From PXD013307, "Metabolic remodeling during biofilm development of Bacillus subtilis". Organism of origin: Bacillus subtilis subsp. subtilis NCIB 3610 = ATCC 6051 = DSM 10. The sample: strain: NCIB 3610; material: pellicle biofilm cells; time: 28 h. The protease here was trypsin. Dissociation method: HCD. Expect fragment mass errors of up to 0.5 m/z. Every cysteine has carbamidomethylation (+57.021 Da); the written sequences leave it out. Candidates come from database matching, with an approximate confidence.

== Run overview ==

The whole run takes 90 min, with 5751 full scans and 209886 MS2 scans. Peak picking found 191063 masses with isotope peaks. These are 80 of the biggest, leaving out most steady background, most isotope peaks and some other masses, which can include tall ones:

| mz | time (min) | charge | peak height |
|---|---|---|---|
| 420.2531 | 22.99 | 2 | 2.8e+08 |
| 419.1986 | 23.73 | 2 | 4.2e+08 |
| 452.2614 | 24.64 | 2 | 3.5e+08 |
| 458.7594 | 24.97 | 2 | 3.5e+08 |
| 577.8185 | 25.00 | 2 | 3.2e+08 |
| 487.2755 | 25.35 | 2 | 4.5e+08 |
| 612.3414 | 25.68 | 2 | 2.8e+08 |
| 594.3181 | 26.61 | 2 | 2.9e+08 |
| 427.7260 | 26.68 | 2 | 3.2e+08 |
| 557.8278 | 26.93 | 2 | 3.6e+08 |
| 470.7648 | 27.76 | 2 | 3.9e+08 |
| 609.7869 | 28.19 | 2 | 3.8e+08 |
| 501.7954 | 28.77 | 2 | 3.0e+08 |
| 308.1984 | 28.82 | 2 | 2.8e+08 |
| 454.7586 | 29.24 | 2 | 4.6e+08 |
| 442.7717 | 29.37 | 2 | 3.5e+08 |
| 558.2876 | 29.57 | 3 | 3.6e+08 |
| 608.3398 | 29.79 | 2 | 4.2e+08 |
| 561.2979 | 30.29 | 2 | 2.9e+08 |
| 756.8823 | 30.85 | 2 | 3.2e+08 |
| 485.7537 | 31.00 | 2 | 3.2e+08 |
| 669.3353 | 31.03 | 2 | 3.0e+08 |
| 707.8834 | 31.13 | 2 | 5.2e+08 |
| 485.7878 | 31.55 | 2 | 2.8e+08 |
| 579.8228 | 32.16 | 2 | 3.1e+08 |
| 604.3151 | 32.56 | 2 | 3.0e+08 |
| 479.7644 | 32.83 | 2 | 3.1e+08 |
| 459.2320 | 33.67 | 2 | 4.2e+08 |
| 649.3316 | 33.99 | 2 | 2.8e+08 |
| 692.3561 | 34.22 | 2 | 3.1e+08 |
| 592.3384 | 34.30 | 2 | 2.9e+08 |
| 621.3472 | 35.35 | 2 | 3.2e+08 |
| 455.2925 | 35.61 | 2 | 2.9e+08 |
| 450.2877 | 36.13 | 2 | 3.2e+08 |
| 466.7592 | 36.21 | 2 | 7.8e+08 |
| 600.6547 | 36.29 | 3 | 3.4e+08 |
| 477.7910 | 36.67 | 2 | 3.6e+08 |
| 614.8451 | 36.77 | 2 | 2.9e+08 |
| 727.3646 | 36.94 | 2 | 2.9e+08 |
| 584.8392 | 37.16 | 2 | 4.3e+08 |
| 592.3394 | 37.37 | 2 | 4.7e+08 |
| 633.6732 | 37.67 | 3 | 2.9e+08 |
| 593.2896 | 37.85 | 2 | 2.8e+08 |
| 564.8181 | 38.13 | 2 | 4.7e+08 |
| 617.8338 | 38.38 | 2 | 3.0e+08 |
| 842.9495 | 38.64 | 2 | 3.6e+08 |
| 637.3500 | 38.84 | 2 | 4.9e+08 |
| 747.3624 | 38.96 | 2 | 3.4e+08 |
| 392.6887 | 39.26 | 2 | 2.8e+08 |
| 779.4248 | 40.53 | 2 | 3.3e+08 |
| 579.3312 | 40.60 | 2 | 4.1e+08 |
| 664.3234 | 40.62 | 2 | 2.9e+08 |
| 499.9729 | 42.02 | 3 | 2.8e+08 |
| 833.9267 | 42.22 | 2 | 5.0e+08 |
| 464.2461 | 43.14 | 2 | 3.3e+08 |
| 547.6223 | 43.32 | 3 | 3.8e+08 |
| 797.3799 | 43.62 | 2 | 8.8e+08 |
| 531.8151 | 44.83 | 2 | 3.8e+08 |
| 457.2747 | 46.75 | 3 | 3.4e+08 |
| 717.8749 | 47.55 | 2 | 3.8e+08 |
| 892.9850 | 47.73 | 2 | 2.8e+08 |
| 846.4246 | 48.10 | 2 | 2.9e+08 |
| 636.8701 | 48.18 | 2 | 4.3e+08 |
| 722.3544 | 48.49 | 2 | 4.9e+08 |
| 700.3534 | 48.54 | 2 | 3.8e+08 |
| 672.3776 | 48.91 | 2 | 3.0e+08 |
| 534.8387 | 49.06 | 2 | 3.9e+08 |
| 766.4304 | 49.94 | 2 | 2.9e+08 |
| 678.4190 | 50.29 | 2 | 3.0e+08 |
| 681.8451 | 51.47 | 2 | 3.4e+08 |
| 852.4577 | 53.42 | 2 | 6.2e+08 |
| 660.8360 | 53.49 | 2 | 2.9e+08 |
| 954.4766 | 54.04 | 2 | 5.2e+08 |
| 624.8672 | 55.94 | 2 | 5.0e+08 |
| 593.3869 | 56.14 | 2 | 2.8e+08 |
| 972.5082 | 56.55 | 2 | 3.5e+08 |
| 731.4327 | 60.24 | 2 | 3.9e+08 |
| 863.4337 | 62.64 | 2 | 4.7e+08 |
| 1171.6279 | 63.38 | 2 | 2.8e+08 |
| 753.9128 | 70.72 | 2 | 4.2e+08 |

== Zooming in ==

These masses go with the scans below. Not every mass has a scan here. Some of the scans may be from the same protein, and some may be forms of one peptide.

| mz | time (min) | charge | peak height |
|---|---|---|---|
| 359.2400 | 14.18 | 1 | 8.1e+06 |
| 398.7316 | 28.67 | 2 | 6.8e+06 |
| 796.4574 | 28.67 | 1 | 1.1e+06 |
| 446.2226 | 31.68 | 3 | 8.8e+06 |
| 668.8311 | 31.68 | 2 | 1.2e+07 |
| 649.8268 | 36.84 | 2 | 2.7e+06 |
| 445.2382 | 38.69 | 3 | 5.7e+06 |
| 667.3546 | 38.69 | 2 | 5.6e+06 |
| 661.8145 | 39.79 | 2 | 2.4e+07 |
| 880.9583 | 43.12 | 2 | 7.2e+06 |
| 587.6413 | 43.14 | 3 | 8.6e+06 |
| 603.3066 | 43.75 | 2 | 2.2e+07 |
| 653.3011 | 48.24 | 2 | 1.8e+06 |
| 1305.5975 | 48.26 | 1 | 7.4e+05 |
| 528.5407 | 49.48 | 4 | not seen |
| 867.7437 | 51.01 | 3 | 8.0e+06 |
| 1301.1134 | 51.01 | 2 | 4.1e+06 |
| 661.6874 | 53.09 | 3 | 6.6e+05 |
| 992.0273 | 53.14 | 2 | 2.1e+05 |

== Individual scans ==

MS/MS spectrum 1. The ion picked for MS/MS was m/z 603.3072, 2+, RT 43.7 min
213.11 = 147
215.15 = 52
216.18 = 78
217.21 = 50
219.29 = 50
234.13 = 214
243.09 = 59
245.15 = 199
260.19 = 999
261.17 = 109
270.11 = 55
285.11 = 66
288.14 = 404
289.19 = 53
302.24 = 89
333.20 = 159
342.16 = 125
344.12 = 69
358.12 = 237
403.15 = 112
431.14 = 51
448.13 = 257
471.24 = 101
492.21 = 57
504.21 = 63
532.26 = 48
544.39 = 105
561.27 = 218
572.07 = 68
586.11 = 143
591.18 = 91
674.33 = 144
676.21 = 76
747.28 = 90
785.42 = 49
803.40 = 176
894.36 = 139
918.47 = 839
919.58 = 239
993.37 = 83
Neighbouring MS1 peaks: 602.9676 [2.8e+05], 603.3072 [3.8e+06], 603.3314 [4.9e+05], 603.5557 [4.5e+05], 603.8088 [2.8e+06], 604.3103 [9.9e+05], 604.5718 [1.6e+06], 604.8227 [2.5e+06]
Peptide candidates:
- TWDELIDVSK (0.99)
Protein: Uncharacterized ABC transporter extracellular-binding protein YurO (yurO, O32156)
Ion assignments: 216.18 [y2-H2O] | 234.13 [y2] | 260.19 [a2] | 270.11 [b2-H2O] | 288.14 [b2] | 333.20 [y3] | 403.15 [b3] | 431.14 [y4-NH3] | 448.13 [y4] | 504.21 [a4] | 532.26 [b4] | 561.27 [y5] | 674.33 [y6] | 785.42 [y7-H2O] | 803.40 [y7] | 918.47 [y8] | 919.58 [y8 isotope]

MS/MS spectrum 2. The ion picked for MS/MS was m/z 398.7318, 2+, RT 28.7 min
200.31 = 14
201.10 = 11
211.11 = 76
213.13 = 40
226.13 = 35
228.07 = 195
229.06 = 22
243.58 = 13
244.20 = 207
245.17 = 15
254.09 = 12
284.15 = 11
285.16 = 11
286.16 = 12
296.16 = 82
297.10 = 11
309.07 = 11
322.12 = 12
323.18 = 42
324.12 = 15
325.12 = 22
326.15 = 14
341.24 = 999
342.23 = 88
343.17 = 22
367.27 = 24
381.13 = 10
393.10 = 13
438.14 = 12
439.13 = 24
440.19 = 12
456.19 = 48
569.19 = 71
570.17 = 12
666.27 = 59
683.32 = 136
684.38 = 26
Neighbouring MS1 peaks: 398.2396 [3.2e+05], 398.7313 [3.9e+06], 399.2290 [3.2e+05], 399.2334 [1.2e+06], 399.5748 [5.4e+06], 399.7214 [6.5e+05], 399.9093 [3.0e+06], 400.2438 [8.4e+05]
Peptide candidates:
- LNLDPPK (0.99)
Protein: Uncharacterized ABC transporter extracellular-binding protein YurO (yurO, O32156)
Ion assignments: 211.11 [b2-NH3] | 226.13 [y2-H2O] | 228.07 [b2] | 244.20 [y2] | 341.24 [y3 or b3] | 569.19 [y5] | 570.17 [y5 isotope] | 666.27 [y6-NH3] | 683.32 [y6] | 684.38 [y6 isotope]

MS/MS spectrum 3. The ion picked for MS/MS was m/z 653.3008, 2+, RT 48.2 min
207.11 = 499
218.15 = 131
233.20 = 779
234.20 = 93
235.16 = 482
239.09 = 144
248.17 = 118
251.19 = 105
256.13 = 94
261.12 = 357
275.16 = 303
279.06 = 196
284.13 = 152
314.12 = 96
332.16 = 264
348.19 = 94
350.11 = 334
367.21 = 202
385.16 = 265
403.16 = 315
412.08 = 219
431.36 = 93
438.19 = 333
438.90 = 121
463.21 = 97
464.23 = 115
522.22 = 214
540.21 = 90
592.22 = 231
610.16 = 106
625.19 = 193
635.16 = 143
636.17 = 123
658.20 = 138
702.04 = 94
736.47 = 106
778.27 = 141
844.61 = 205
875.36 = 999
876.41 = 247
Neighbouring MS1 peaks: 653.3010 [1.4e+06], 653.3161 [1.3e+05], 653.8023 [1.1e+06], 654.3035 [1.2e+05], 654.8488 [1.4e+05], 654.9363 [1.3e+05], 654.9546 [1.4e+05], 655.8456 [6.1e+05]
Peptide candidates:
- (pyro)-QYGVPWQMDAK (0.99)
Protein: Uncharacterized ABC transporter extracellular-binding protein YurO (yurO, O32156)
Ion assignments: 218.15 [y2] | 275.16 [b2] | 314.12 [b3-H2O] | 332.16 [b3] | 403.16 [a4] | 438.19 [y7^2] | 464.23 [y4] | 592.22 [y5] | 778.27 [y6] | 875.36 [y7] | 876.41 [y7 isotope]

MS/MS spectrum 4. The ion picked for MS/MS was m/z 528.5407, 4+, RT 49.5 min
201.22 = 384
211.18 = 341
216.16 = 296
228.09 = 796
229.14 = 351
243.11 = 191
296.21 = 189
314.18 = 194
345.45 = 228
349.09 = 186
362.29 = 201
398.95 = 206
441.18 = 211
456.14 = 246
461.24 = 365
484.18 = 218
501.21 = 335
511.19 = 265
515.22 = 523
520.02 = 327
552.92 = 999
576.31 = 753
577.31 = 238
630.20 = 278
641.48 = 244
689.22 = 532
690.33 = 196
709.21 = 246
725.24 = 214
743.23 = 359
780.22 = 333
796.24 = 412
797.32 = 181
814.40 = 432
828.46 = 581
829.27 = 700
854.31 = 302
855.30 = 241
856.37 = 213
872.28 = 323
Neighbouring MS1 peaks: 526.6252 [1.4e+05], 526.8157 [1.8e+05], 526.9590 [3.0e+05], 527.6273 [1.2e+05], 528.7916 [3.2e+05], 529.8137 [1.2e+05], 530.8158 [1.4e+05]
Peptide candidates:
- LNLDPPKTWDELIDVSKK (0.90)
Protein: Uncharacterized ABC transporter extracellular-binding protein YurO (yurO, O32156)
Ion assignments: 228.09 [b2] | 362.29 [y3] | 456.14 [b4] | 461.24 [y4] | 552.92 [y14^3] | 576.31 [y5] | 577.31 [y5 isotope] | 689.22 [y6] | 690.33 [y6 isotope] | 780.22 [y13^2] | 828.46 [y14^2]

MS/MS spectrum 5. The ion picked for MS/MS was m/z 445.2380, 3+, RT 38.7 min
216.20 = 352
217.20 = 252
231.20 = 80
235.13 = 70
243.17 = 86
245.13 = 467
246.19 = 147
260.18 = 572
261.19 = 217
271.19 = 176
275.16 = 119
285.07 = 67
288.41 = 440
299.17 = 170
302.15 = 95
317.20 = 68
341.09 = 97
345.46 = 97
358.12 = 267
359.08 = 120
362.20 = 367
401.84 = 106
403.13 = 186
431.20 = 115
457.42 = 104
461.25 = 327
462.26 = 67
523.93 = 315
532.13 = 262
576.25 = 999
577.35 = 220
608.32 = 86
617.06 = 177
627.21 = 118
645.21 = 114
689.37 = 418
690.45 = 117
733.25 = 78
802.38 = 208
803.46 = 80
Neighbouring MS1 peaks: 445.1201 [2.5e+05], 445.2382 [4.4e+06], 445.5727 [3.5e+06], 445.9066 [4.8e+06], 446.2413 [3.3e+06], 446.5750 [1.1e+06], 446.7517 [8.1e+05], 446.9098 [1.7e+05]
Relative to scan 1, this peptide measures about 128.09 Da heavier. Recurring here: that scan's b3 and b4. Shifted by that mass: scan 1's y2 to 362.20 (y3 here), y3 to 461.25 (y4 here), y4 to 576.25 (y5 here), y5 to 689.37 (y6 here), y6 to 802.38 (y7 here).
Peptide candidates:
- TWDELIDVSKK (0.99)
Protein: Uncharacterized ABC transporter extracellular-binding protein YurO (yurO, O32156)
Ion assignments: 231.20 [y4^2] | 260.18 [a2] | 275.16 [y2] | 288.41 [y5^2] | 345.46 [y6^2] | 362.20 [y3] | 401.84 [y7^2] | 403.13 [b3] | 457.42 [y8-H2O^2] | 461.25 [y4] | 462.26 [y4 isotope] | 523.93 [y9^2] | 532.13 [b4] | 576.25 [y5] | 577.35 [y5 isotope] | 617.06 [y10^2] | 627.21 [b5-H2O] | 645.21 [b5] | 689.37 [y6] | 690.45 [y6 isotope] | 802.38 [y7] | 803.46 [y7 isotope]

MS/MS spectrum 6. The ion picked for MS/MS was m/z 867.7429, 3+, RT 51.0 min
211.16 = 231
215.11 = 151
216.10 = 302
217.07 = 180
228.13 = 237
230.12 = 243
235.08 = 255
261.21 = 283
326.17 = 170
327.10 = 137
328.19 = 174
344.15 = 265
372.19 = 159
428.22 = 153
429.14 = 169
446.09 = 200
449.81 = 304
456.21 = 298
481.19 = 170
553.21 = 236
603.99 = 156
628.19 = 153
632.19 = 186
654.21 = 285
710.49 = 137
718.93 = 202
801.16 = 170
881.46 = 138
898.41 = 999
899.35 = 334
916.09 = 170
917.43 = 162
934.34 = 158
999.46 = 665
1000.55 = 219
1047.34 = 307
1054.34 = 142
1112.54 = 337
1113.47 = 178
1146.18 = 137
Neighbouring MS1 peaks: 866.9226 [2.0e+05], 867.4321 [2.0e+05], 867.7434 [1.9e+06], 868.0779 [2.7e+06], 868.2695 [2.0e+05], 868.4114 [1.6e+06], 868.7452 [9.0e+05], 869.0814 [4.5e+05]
Peptide candidates:
- NDTDWSSQLVQSQITPFTYENK (0.99)
Protein: Uncharacterized ABC transporter extracellular-binding protein YurO (yurO, O32156)
Ion assignments: 230.12 [b2] | 261.21 [y2] | 372.19 [y3-H2O] | 429.14 [b4-NH3] | 446.09 [b4] | 449.81 [y7^2] | 553.21 [y4] | 632.19 [b5] | 654.21 [y5] | 881.46 [y7-NH3] | 898.41 [y7] | 899.35 [y7 isotope] | 934.34 [b8] | 999.46 [y8] | 1000.55 [y8 isotope] | 1047.34 [b9] | 1112.54 [y9] | 1113.47 [y9 isotope]

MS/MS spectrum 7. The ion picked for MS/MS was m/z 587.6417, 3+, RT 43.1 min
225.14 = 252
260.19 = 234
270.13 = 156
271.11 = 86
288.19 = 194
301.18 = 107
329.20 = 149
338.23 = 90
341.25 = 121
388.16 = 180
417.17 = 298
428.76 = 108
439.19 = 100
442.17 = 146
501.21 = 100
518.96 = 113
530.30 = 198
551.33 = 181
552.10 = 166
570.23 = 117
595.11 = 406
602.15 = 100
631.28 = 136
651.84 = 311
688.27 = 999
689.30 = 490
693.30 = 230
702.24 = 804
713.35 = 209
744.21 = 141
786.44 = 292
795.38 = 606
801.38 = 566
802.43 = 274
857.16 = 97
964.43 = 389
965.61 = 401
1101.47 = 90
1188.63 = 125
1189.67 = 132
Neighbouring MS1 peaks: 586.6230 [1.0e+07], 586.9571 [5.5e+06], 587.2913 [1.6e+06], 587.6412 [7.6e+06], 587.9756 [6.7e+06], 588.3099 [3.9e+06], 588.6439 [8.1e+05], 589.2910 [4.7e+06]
Peptide candidates:
- ATWTISHYIGTLNQR (0.99)
Protein: Uncharacterized ABC transporter extracellular-binding protein YurO (yurO, O32156)
Ion assignments: 417.17 [y3] | 442.17 [b4-H2O] | 530.30 [y4] | 551.33 [y9^2] | 595.11 [y10^2] | 631.28 [y5] | 651.84 [y11^2] | 688.27 [y6] | 689.30 [y6 isotope] | 693.30 [y12-NH3^2 or y12-H2O^2] | 702.24 [y12^2] | 795.38 [y13^2] | 801.38 [y7] | 802.43 [y7 isotope] | 964.43 [y8] | 1101.47 [y9] | 1188.63 [y10]

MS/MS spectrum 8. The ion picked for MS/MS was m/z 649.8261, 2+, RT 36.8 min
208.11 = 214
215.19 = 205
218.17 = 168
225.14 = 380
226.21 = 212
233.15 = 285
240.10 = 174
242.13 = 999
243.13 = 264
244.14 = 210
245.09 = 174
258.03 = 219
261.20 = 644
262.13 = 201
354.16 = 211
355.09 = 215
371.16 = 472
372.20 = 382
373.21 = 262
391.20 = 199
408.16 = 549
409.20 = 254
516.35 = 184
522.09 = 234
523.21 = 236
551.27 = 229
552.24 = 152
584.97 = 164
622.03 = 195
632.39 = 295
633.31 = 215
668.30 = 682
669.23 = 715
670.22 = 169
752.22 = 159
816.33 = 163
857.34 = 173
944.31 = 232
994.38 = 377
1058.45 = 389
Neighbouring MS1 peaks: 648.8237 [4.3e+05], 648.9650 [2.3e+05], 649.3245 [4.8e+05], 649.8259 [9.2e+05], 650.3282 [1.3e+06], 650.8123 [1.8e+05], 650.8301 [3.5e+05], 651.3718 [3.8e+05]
Peptide candidates:
- LQELM(ox)PYFNK (0.98)
Protein: Uncharacterized ABC transporter extracellular-binding protein YurO (yurO, O32156)
Ion assignments: 225.14 [b2-NH3] | 242.13 [b2] | 261.20 [y2] | 354.16 [b3-NH3] | 371.16 [b3] | 391.20 [y3-NH3] | 408.16 [y3] | 668.30 [y5]

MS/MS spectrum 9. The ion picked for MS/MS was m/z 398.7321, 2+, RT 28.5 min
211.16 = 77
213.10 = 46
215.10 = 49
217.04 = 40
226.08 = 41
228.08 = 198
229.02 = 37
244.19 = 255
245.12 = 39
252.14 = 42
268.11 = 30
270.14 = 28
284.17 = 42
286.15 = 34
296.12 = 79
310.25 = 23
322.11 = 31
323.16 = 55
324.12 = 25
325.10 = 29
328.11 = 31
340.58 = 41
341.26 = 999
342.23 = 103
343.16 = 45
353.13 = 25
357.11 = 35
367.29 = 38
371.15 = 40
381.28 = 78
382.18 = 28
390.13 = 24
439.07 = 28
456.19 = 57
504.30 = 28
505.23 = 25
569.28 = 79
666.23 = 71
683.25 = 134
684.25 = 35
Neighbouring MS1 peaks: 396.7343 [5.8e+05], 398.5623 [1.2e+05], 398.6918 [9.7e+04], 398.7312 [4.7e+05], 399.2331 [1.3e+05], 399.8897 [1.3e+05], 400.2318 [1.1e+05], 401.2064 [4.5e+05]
The same precursor as scan 2 and at about the same time. Recurring here: that scan's b2, y2, y5 and y6.
Peptide candidates:
- LNLDPPK (0.99)
Protein: Uncharacterized ABC transporter extracellular-binding protein YurO (yurO, O32156)
Ion assignments: 211.16 [b2-NH3] | 226.08 [y2-H2O] | 228.08 [b2] | 244.19 [y2] | 341.26 [y3 or b3] | 569.28 [y5] | 683.25 [y6] | 684.25 [y6 isotope]

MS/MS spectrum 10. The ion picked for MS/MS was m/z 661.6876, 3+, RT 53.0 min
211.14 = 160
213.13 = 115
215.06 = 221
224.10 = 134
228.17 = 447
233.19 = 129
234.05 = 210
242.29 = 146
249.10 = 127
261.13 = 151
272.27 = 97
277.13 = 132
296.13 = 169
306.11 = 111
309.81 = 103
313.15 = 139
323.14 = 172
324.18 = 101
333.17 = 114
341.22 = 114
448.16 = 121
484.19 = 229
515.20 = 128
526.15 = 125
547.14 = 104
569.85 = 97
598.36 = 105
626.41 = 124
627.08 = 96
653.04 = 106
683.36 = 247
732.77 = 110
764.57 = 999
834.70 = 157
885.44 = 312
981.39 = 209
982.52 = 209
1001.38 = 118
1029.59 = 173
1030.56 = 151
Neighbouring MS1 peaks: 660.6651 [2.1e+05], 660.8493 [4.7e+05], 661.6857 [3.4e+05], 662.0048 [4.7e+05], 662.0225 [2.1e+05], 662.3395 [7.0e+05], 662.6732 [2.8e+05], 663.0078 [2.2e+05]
Against scan 4, the neutral mass is about 128.09 Da lighter. Recurring here: scan 4's b2. Shifted by that mass, divided by the ion's charge: that scan's y3 to 234.05 (y2 here), y4 to 333.17 (y3 here), y5 to 448.16 (y4 here), y14^2 to 764.57 (y13^2 here).
Peptide candidates:
- LNLDPPKTWDELIDVSK (0.90)
Protein: Uncharacterized ABC transporter extracellular-binding protein YurO (yurO, O32156)
Ion assignments: 211.14 [b2-NH3] | 228.17 [b2] | 234.05 [y2] | 313.15 [a3] | 323.14 [b3-H2O] | 333.17 [y3] | 341.22 [b3] | 448.16 [y4] | 764.57 [y13^2]

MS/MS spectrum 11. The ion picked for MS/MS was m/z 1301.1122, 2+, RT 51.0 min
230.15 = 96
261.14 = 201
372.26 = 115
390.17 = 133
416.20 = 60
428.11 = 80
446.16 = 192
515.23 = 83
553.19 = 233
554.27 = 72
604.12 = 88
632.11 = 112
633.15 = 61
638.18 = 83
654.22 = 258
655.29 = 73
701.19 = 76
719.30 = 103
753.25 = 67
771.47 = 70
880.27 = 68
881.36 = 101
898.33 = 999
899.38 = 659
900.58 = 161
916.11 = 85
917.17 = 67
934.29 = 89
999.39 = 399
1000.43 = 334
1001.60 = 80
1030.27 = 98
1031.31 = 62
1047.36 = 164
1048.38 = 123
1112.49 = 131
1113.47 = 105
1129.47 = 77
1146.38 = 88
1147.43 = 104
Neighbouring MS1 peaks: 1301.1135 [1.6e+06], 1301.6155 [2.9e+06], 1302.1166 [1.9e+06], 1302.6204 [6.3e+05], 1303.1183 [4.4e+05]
The same neutral mass as scan 6, in a different charge state and at about the same time. The peaks in common include that scan's b8, b9, y2, y4, y5, y7, y8 and y9.
Peptide candidates:
- NDTDWSSQLVQSQITPFTYENK (0.99)
Protein: Uncharacterized ABC transporter extracellular-binding protein YurO (yurO, O32156)
Ion assignments: 230.15 [b2] | 261.14 [y2] | 390.17 [y3] | 428.11 [b4-H2O] | 446.16 [b4] | 553.19 [y4] | 554.27 [y4 isotope] | 604.12 [a5] | 632.11 [b5] | 633.15 [b5 isotope] | 654.22 [y5] | 701.19 [b6-H2O] | 719.30 [b6] | 880.27 [y7-H2O] | 881.36 [y7-NH3] | 898.33 [y7] | 899.38 [y7 isotope] | 934.29 [b8] | 999.39 [y8] | 1030.27 [b9-NH3] | 1031.31 [b9-NH3 isotope] | 1047.36 [b9] | 1048.38 [b9 isotope] | 1112.49 [y9] | 1113.47 [y9 isotope] | 1129.47 [b10-NH3] | 1146.38 [b10]

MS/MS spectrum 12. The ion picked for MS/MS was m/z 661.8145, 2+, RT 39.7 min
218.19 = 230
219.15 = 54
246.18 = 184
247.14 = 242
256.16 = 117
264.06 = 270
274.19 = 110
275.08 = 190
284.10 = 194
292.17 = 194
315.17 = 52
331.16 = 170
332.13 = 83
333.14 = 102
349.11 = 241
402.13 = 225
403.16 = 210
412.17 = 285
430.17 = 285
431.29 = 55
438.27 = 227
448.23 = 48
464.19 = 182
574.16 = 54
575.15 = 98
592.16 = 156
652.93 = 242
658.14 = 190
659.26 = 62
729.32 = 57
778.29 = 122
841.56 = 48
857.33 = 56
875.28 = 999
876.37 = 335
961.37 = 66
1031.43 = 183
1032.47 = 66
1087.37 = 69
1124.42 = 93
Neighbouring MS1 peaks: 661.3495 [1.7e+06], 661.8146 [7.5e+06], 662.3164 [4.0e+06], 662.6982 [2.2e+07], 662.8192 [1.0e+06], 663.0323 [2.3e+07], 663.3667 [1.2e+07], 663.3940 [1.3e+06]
Relative to scan 3, the neutral mass is about 17.03 Da heavier. The peaks in common include that scan's y2, y4, y5, y6, y7 and y7^2. Shifted by that mass: that scan's b2 to 292.17, b3 to 349.11.
Peptide candidates:
- QYGVPWQMDAK (0.99)
Protein: Uncharacterized ABC transporter extracellular-binding protein YurO (yurO, O32156)
Ion assignments: 218.19 [y2] | 264.06 [a2] | 274.19 [b2-H2O] | 275.08 [b2-NH3] | 292.17 [b2] | 315.17 [y3-H2O] | 331.16 [b3-H2O] | 333.14 [y3] | 349.11 [b3] | 430.17 [b4-H2O] | 438.27 [y7^2] | 448.23 [b4] | 464.19 [y4] | 574.16 [y5-H2O] | 575.15 [y5-NH3] | 592.16 [y5] | 652.93 [precursor-H2O^2] | 778.29 [y6] | 857.33 [y7-H2O] | 875.28 [y7] | 876.37 [y7 isotope] | 1031.43 [y9] | 1032.47 [y9 isotope] | 1087.37 [b9-H2O]

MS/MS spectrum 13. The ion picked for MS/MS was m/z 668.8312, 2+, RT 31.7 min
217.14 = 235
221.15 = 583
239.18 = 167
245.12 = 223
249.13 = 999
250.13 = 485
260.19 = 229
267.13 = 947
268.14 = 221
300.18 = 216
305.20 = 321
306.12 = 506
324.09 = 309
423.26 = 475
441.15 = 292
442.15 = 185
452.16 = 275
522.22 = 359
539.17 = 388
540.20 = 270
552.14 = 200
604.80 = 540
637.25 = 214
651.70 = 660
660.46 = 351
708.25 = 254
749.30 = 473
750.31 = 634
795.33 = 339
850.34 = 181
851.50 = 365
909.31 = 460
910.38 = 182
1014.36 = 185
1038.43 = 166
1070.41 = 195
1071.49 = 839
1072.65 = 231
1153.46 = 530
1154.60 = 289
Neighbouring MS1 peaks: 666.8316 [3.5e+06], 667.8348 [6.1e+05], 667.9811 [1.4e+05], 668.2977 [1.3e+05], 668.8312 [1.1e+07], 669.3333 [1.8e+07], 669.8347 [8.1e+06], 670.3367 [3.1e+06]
Peptide candidates:
- EHGYTPISFGTK (0.99)
Protein: Uncharacterized ABC transporter extracellular-binding protein YurO (yurO, O32156)
Ion assignments: 239.18 [a2] | 249.13 [b2-H2O] | 267.13 [b2] | 305.20 [y3] | 306.12 [b3-H2O] | 324.09 [b3] | 452.16 [y4] | 539.17 [y5] | 749.30 [y7] | 850.34 [y8] | 1014.36 [b9-H2O] | 1070.41 [y10] | 1071.49 [b10-H2O] | 1072.65 [b10-H2O isotope]

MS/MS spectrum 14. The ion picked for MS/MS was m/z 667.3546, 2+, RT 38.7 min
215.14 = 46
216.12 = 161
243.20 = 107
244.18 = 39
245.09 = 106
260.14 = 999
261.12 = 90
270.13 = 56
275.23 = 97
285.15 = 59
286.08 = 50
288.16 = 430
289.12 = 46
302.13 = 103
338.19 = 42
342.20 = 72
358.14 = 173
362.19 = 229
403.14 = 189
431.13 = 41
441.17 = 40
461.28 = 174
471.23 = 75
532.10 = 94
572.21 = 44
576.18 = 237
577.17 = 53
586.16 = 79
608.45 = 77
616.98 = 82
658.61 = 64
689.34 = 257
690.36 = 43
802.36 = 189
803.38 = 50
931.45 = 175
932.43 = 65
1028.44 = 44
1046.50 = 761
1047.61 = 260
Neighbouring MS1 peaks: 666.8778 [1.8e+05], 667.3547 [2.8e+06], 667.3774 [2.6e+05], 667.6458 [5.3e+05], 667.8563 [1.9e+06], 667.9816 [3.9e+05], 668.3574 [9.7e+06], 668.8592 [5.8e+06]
The same neutral mass as scan 5, in a different charge state and at about the same time. Shared peaks include scan 5's b4, y2, y3, y4, y5, y6, y7 and y10^2.
Peptide candidates:
- TWDELIDVSKK (0.99)
Protein: Uncharacterized ABC transporter extracellular-binding protein YurO (yurO, O32156)
Ion assignments: 260.14 [a2] | 270.13 [b2-H2O] | 275.23 [y2] | 288.16 [b2] | 362.19 [y3] | 403.14 [b3] | 461.28 [y4] | 532.10 [b4] | 576.18 [y5] | 577.17 [y5 isotope] | 616.98 [y10^2] | 689.34 [y6] | 690.36 [y6 isotope] | 802.36 [y7] | 803.38 [y7 isotope] | 931.45 [y8] | 932.43 [y8 isotope] | 1028.44 [y9-H2O] | 1046.50 [y9] | 1047.61 [y9 isotope]

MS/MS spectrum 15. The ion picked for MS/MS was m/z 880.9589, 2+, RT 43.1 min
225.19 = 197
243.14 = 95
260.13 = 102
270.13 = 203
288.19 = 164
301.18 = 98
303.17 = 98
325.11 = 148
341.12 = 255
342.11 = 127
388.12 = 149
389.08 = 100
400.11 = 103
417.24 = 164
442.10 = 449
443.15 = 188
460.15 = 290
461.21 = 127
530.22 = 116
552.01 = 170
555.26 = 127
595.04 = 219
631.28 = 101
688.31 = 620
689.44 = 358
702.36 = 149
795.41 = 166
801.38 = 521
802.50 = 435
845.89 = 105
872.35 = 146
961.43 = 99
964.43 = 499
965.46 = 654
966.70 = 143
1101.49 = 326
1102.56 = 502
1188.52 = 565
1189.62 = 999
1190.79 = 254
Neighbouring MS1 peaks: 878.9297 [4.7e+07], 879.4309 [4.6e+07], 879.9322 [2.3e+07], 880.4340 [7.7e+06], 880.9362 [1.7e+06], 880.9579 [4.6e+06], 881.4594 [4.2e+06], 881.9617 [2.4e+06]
The same neutral mass as scan 7, in a different charge state and at about the same time. The peaks in common include scan 7's y4, y5, y6, y7, y8, y9, y10 and y10^2.
Peptide candidates:
- ATWTISHYIGTLNQR (0.99)
Protein: Uncharacterized ABC transporter extracellular-binding protein YurO (yurO, O32156)
Ion assignments: 303.17 [y2] | 341.12 [b3-H2O] | 400.11 [y3-NH3] | 417.24 [y3] | 442.10 [b4-H2O] | 460.15 [b4] | 530.22 [y4] | 555.26 [b5-H2O] | 595.04 [y10^2] | 631.28 [y5] | 688.31 [y6] | 689.44 [y6 isotope] | 801.38 [y7] | 845.89 [y14^2] | 964.43 [y8] | 1101.49 [y9] | 1188.52 [y10]

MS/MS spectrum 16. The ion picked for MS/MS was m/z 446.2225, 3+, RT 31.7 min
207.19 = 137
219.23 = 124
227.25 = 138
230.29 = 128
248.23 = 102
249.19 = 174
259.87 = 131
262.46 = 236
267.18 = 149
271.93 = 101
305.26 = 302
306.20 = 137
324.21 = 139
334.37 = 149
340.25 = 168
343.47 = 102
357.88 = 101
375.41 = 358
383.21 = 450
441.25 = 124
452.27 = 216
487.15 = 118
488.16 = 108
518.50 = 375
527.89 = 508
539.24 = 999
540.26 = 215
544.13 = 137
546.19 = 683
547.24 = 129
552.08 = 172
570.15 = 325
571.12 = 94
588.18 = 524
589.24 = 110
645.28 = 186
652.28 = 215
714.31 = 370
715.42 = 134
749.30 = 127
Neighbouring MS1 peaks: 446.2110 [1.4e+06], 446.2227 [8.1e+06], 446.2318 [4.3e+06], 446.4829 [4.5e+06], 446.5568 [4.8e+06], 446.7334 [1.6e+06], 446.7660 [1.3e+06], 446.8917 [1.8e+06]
The same neutral mass as scan 13, in a different charge state and at about the same time. The peaks in common include scan 13's b2, b3, y3, y4, y5 and y7.
Peptide candidates:
- EHGYTPISFGTK (0.99)
Protein: Uncharacterized ABC transporter extracellular-binding protein YurO (yurO, O32156)
Ion assignments: 248.23 [y2] | 249.19 [b2-H2O] | 267.18 [b2] | 305.26 [y3] | 324.21 [b3] | 334.37 [b6-H2O^2] | 343.47 [b6^2] | 375.41 [y7^2] | 452.27 [y4] | 487.15 [b4] | 539.24 [y5] | 540.26 [y5 isotope] | 588.18 [b5] | 589.24 [b5 isotope] | 652.28 [y6] | 749.30 [y7]

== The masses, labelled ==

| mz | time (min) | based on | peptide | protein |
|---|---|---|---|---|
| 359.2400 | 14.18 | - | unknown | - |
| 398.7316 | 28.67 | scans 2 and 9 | LNLDPPK | yurO |
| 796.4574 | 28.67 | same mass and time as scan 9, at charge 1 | LNLDPPK | yurO |
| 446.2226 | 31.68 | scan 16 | EHGYTPISFGTK | yurO |
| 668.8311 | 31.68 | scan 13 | EHGYTPISFGTK | yurO |
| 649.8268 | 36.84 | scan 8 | LQELM(ox)PYFNK | yurO |
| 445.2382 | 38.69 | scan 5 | TWDELIDVSKK | yurO |
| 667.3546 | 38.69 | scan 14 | TWDELIDVSKK | yurO |
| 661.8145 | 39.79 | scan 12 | QYGVPWQMDAK | yurO |
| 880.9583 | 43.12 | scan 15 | ATWTISHYIGTLNQR | yurO |
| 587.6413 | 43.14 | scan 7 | ATWTISHYIGTLNQR | yurO |
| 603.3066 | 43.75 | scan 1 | TWDELIDVSK | yurO |
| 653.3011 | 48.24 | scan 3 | (pyro)-QYGVPWQMDAK | yurO |
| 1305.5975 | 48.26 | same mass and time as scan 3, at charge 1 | (pyro)-QYGVPWQMDAK | yurO |
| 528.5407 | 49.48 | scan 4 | LNLDPPKTWDELIDVSKK | yurO |
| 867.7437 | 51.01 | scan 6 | NDTDWSSQLVQSQITPFTYENK | yurO |
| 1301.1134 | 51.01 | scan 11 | NDTDWSSQLVQSQITPFTYENK | yurO |
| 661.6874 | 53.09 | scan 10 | LNLDPPKTWDELIDVSK | yurO |
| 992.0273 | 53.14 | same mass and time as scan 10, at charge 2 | LNLDPPKTWDELIDVSK | yurO |

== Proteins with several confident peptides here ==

- Scans 1, 2, 3, 4, 5, 6, 7, 8, 9, 10, 11, 12, 13, 14, 15 and 16: 10 peptides of Uncharacterized ABC transporter extracellular-binding protein YurO (yurO, O32156). These scans cover residues 118-150, 162-179, 182-208 and 238-247 of its 422 residues.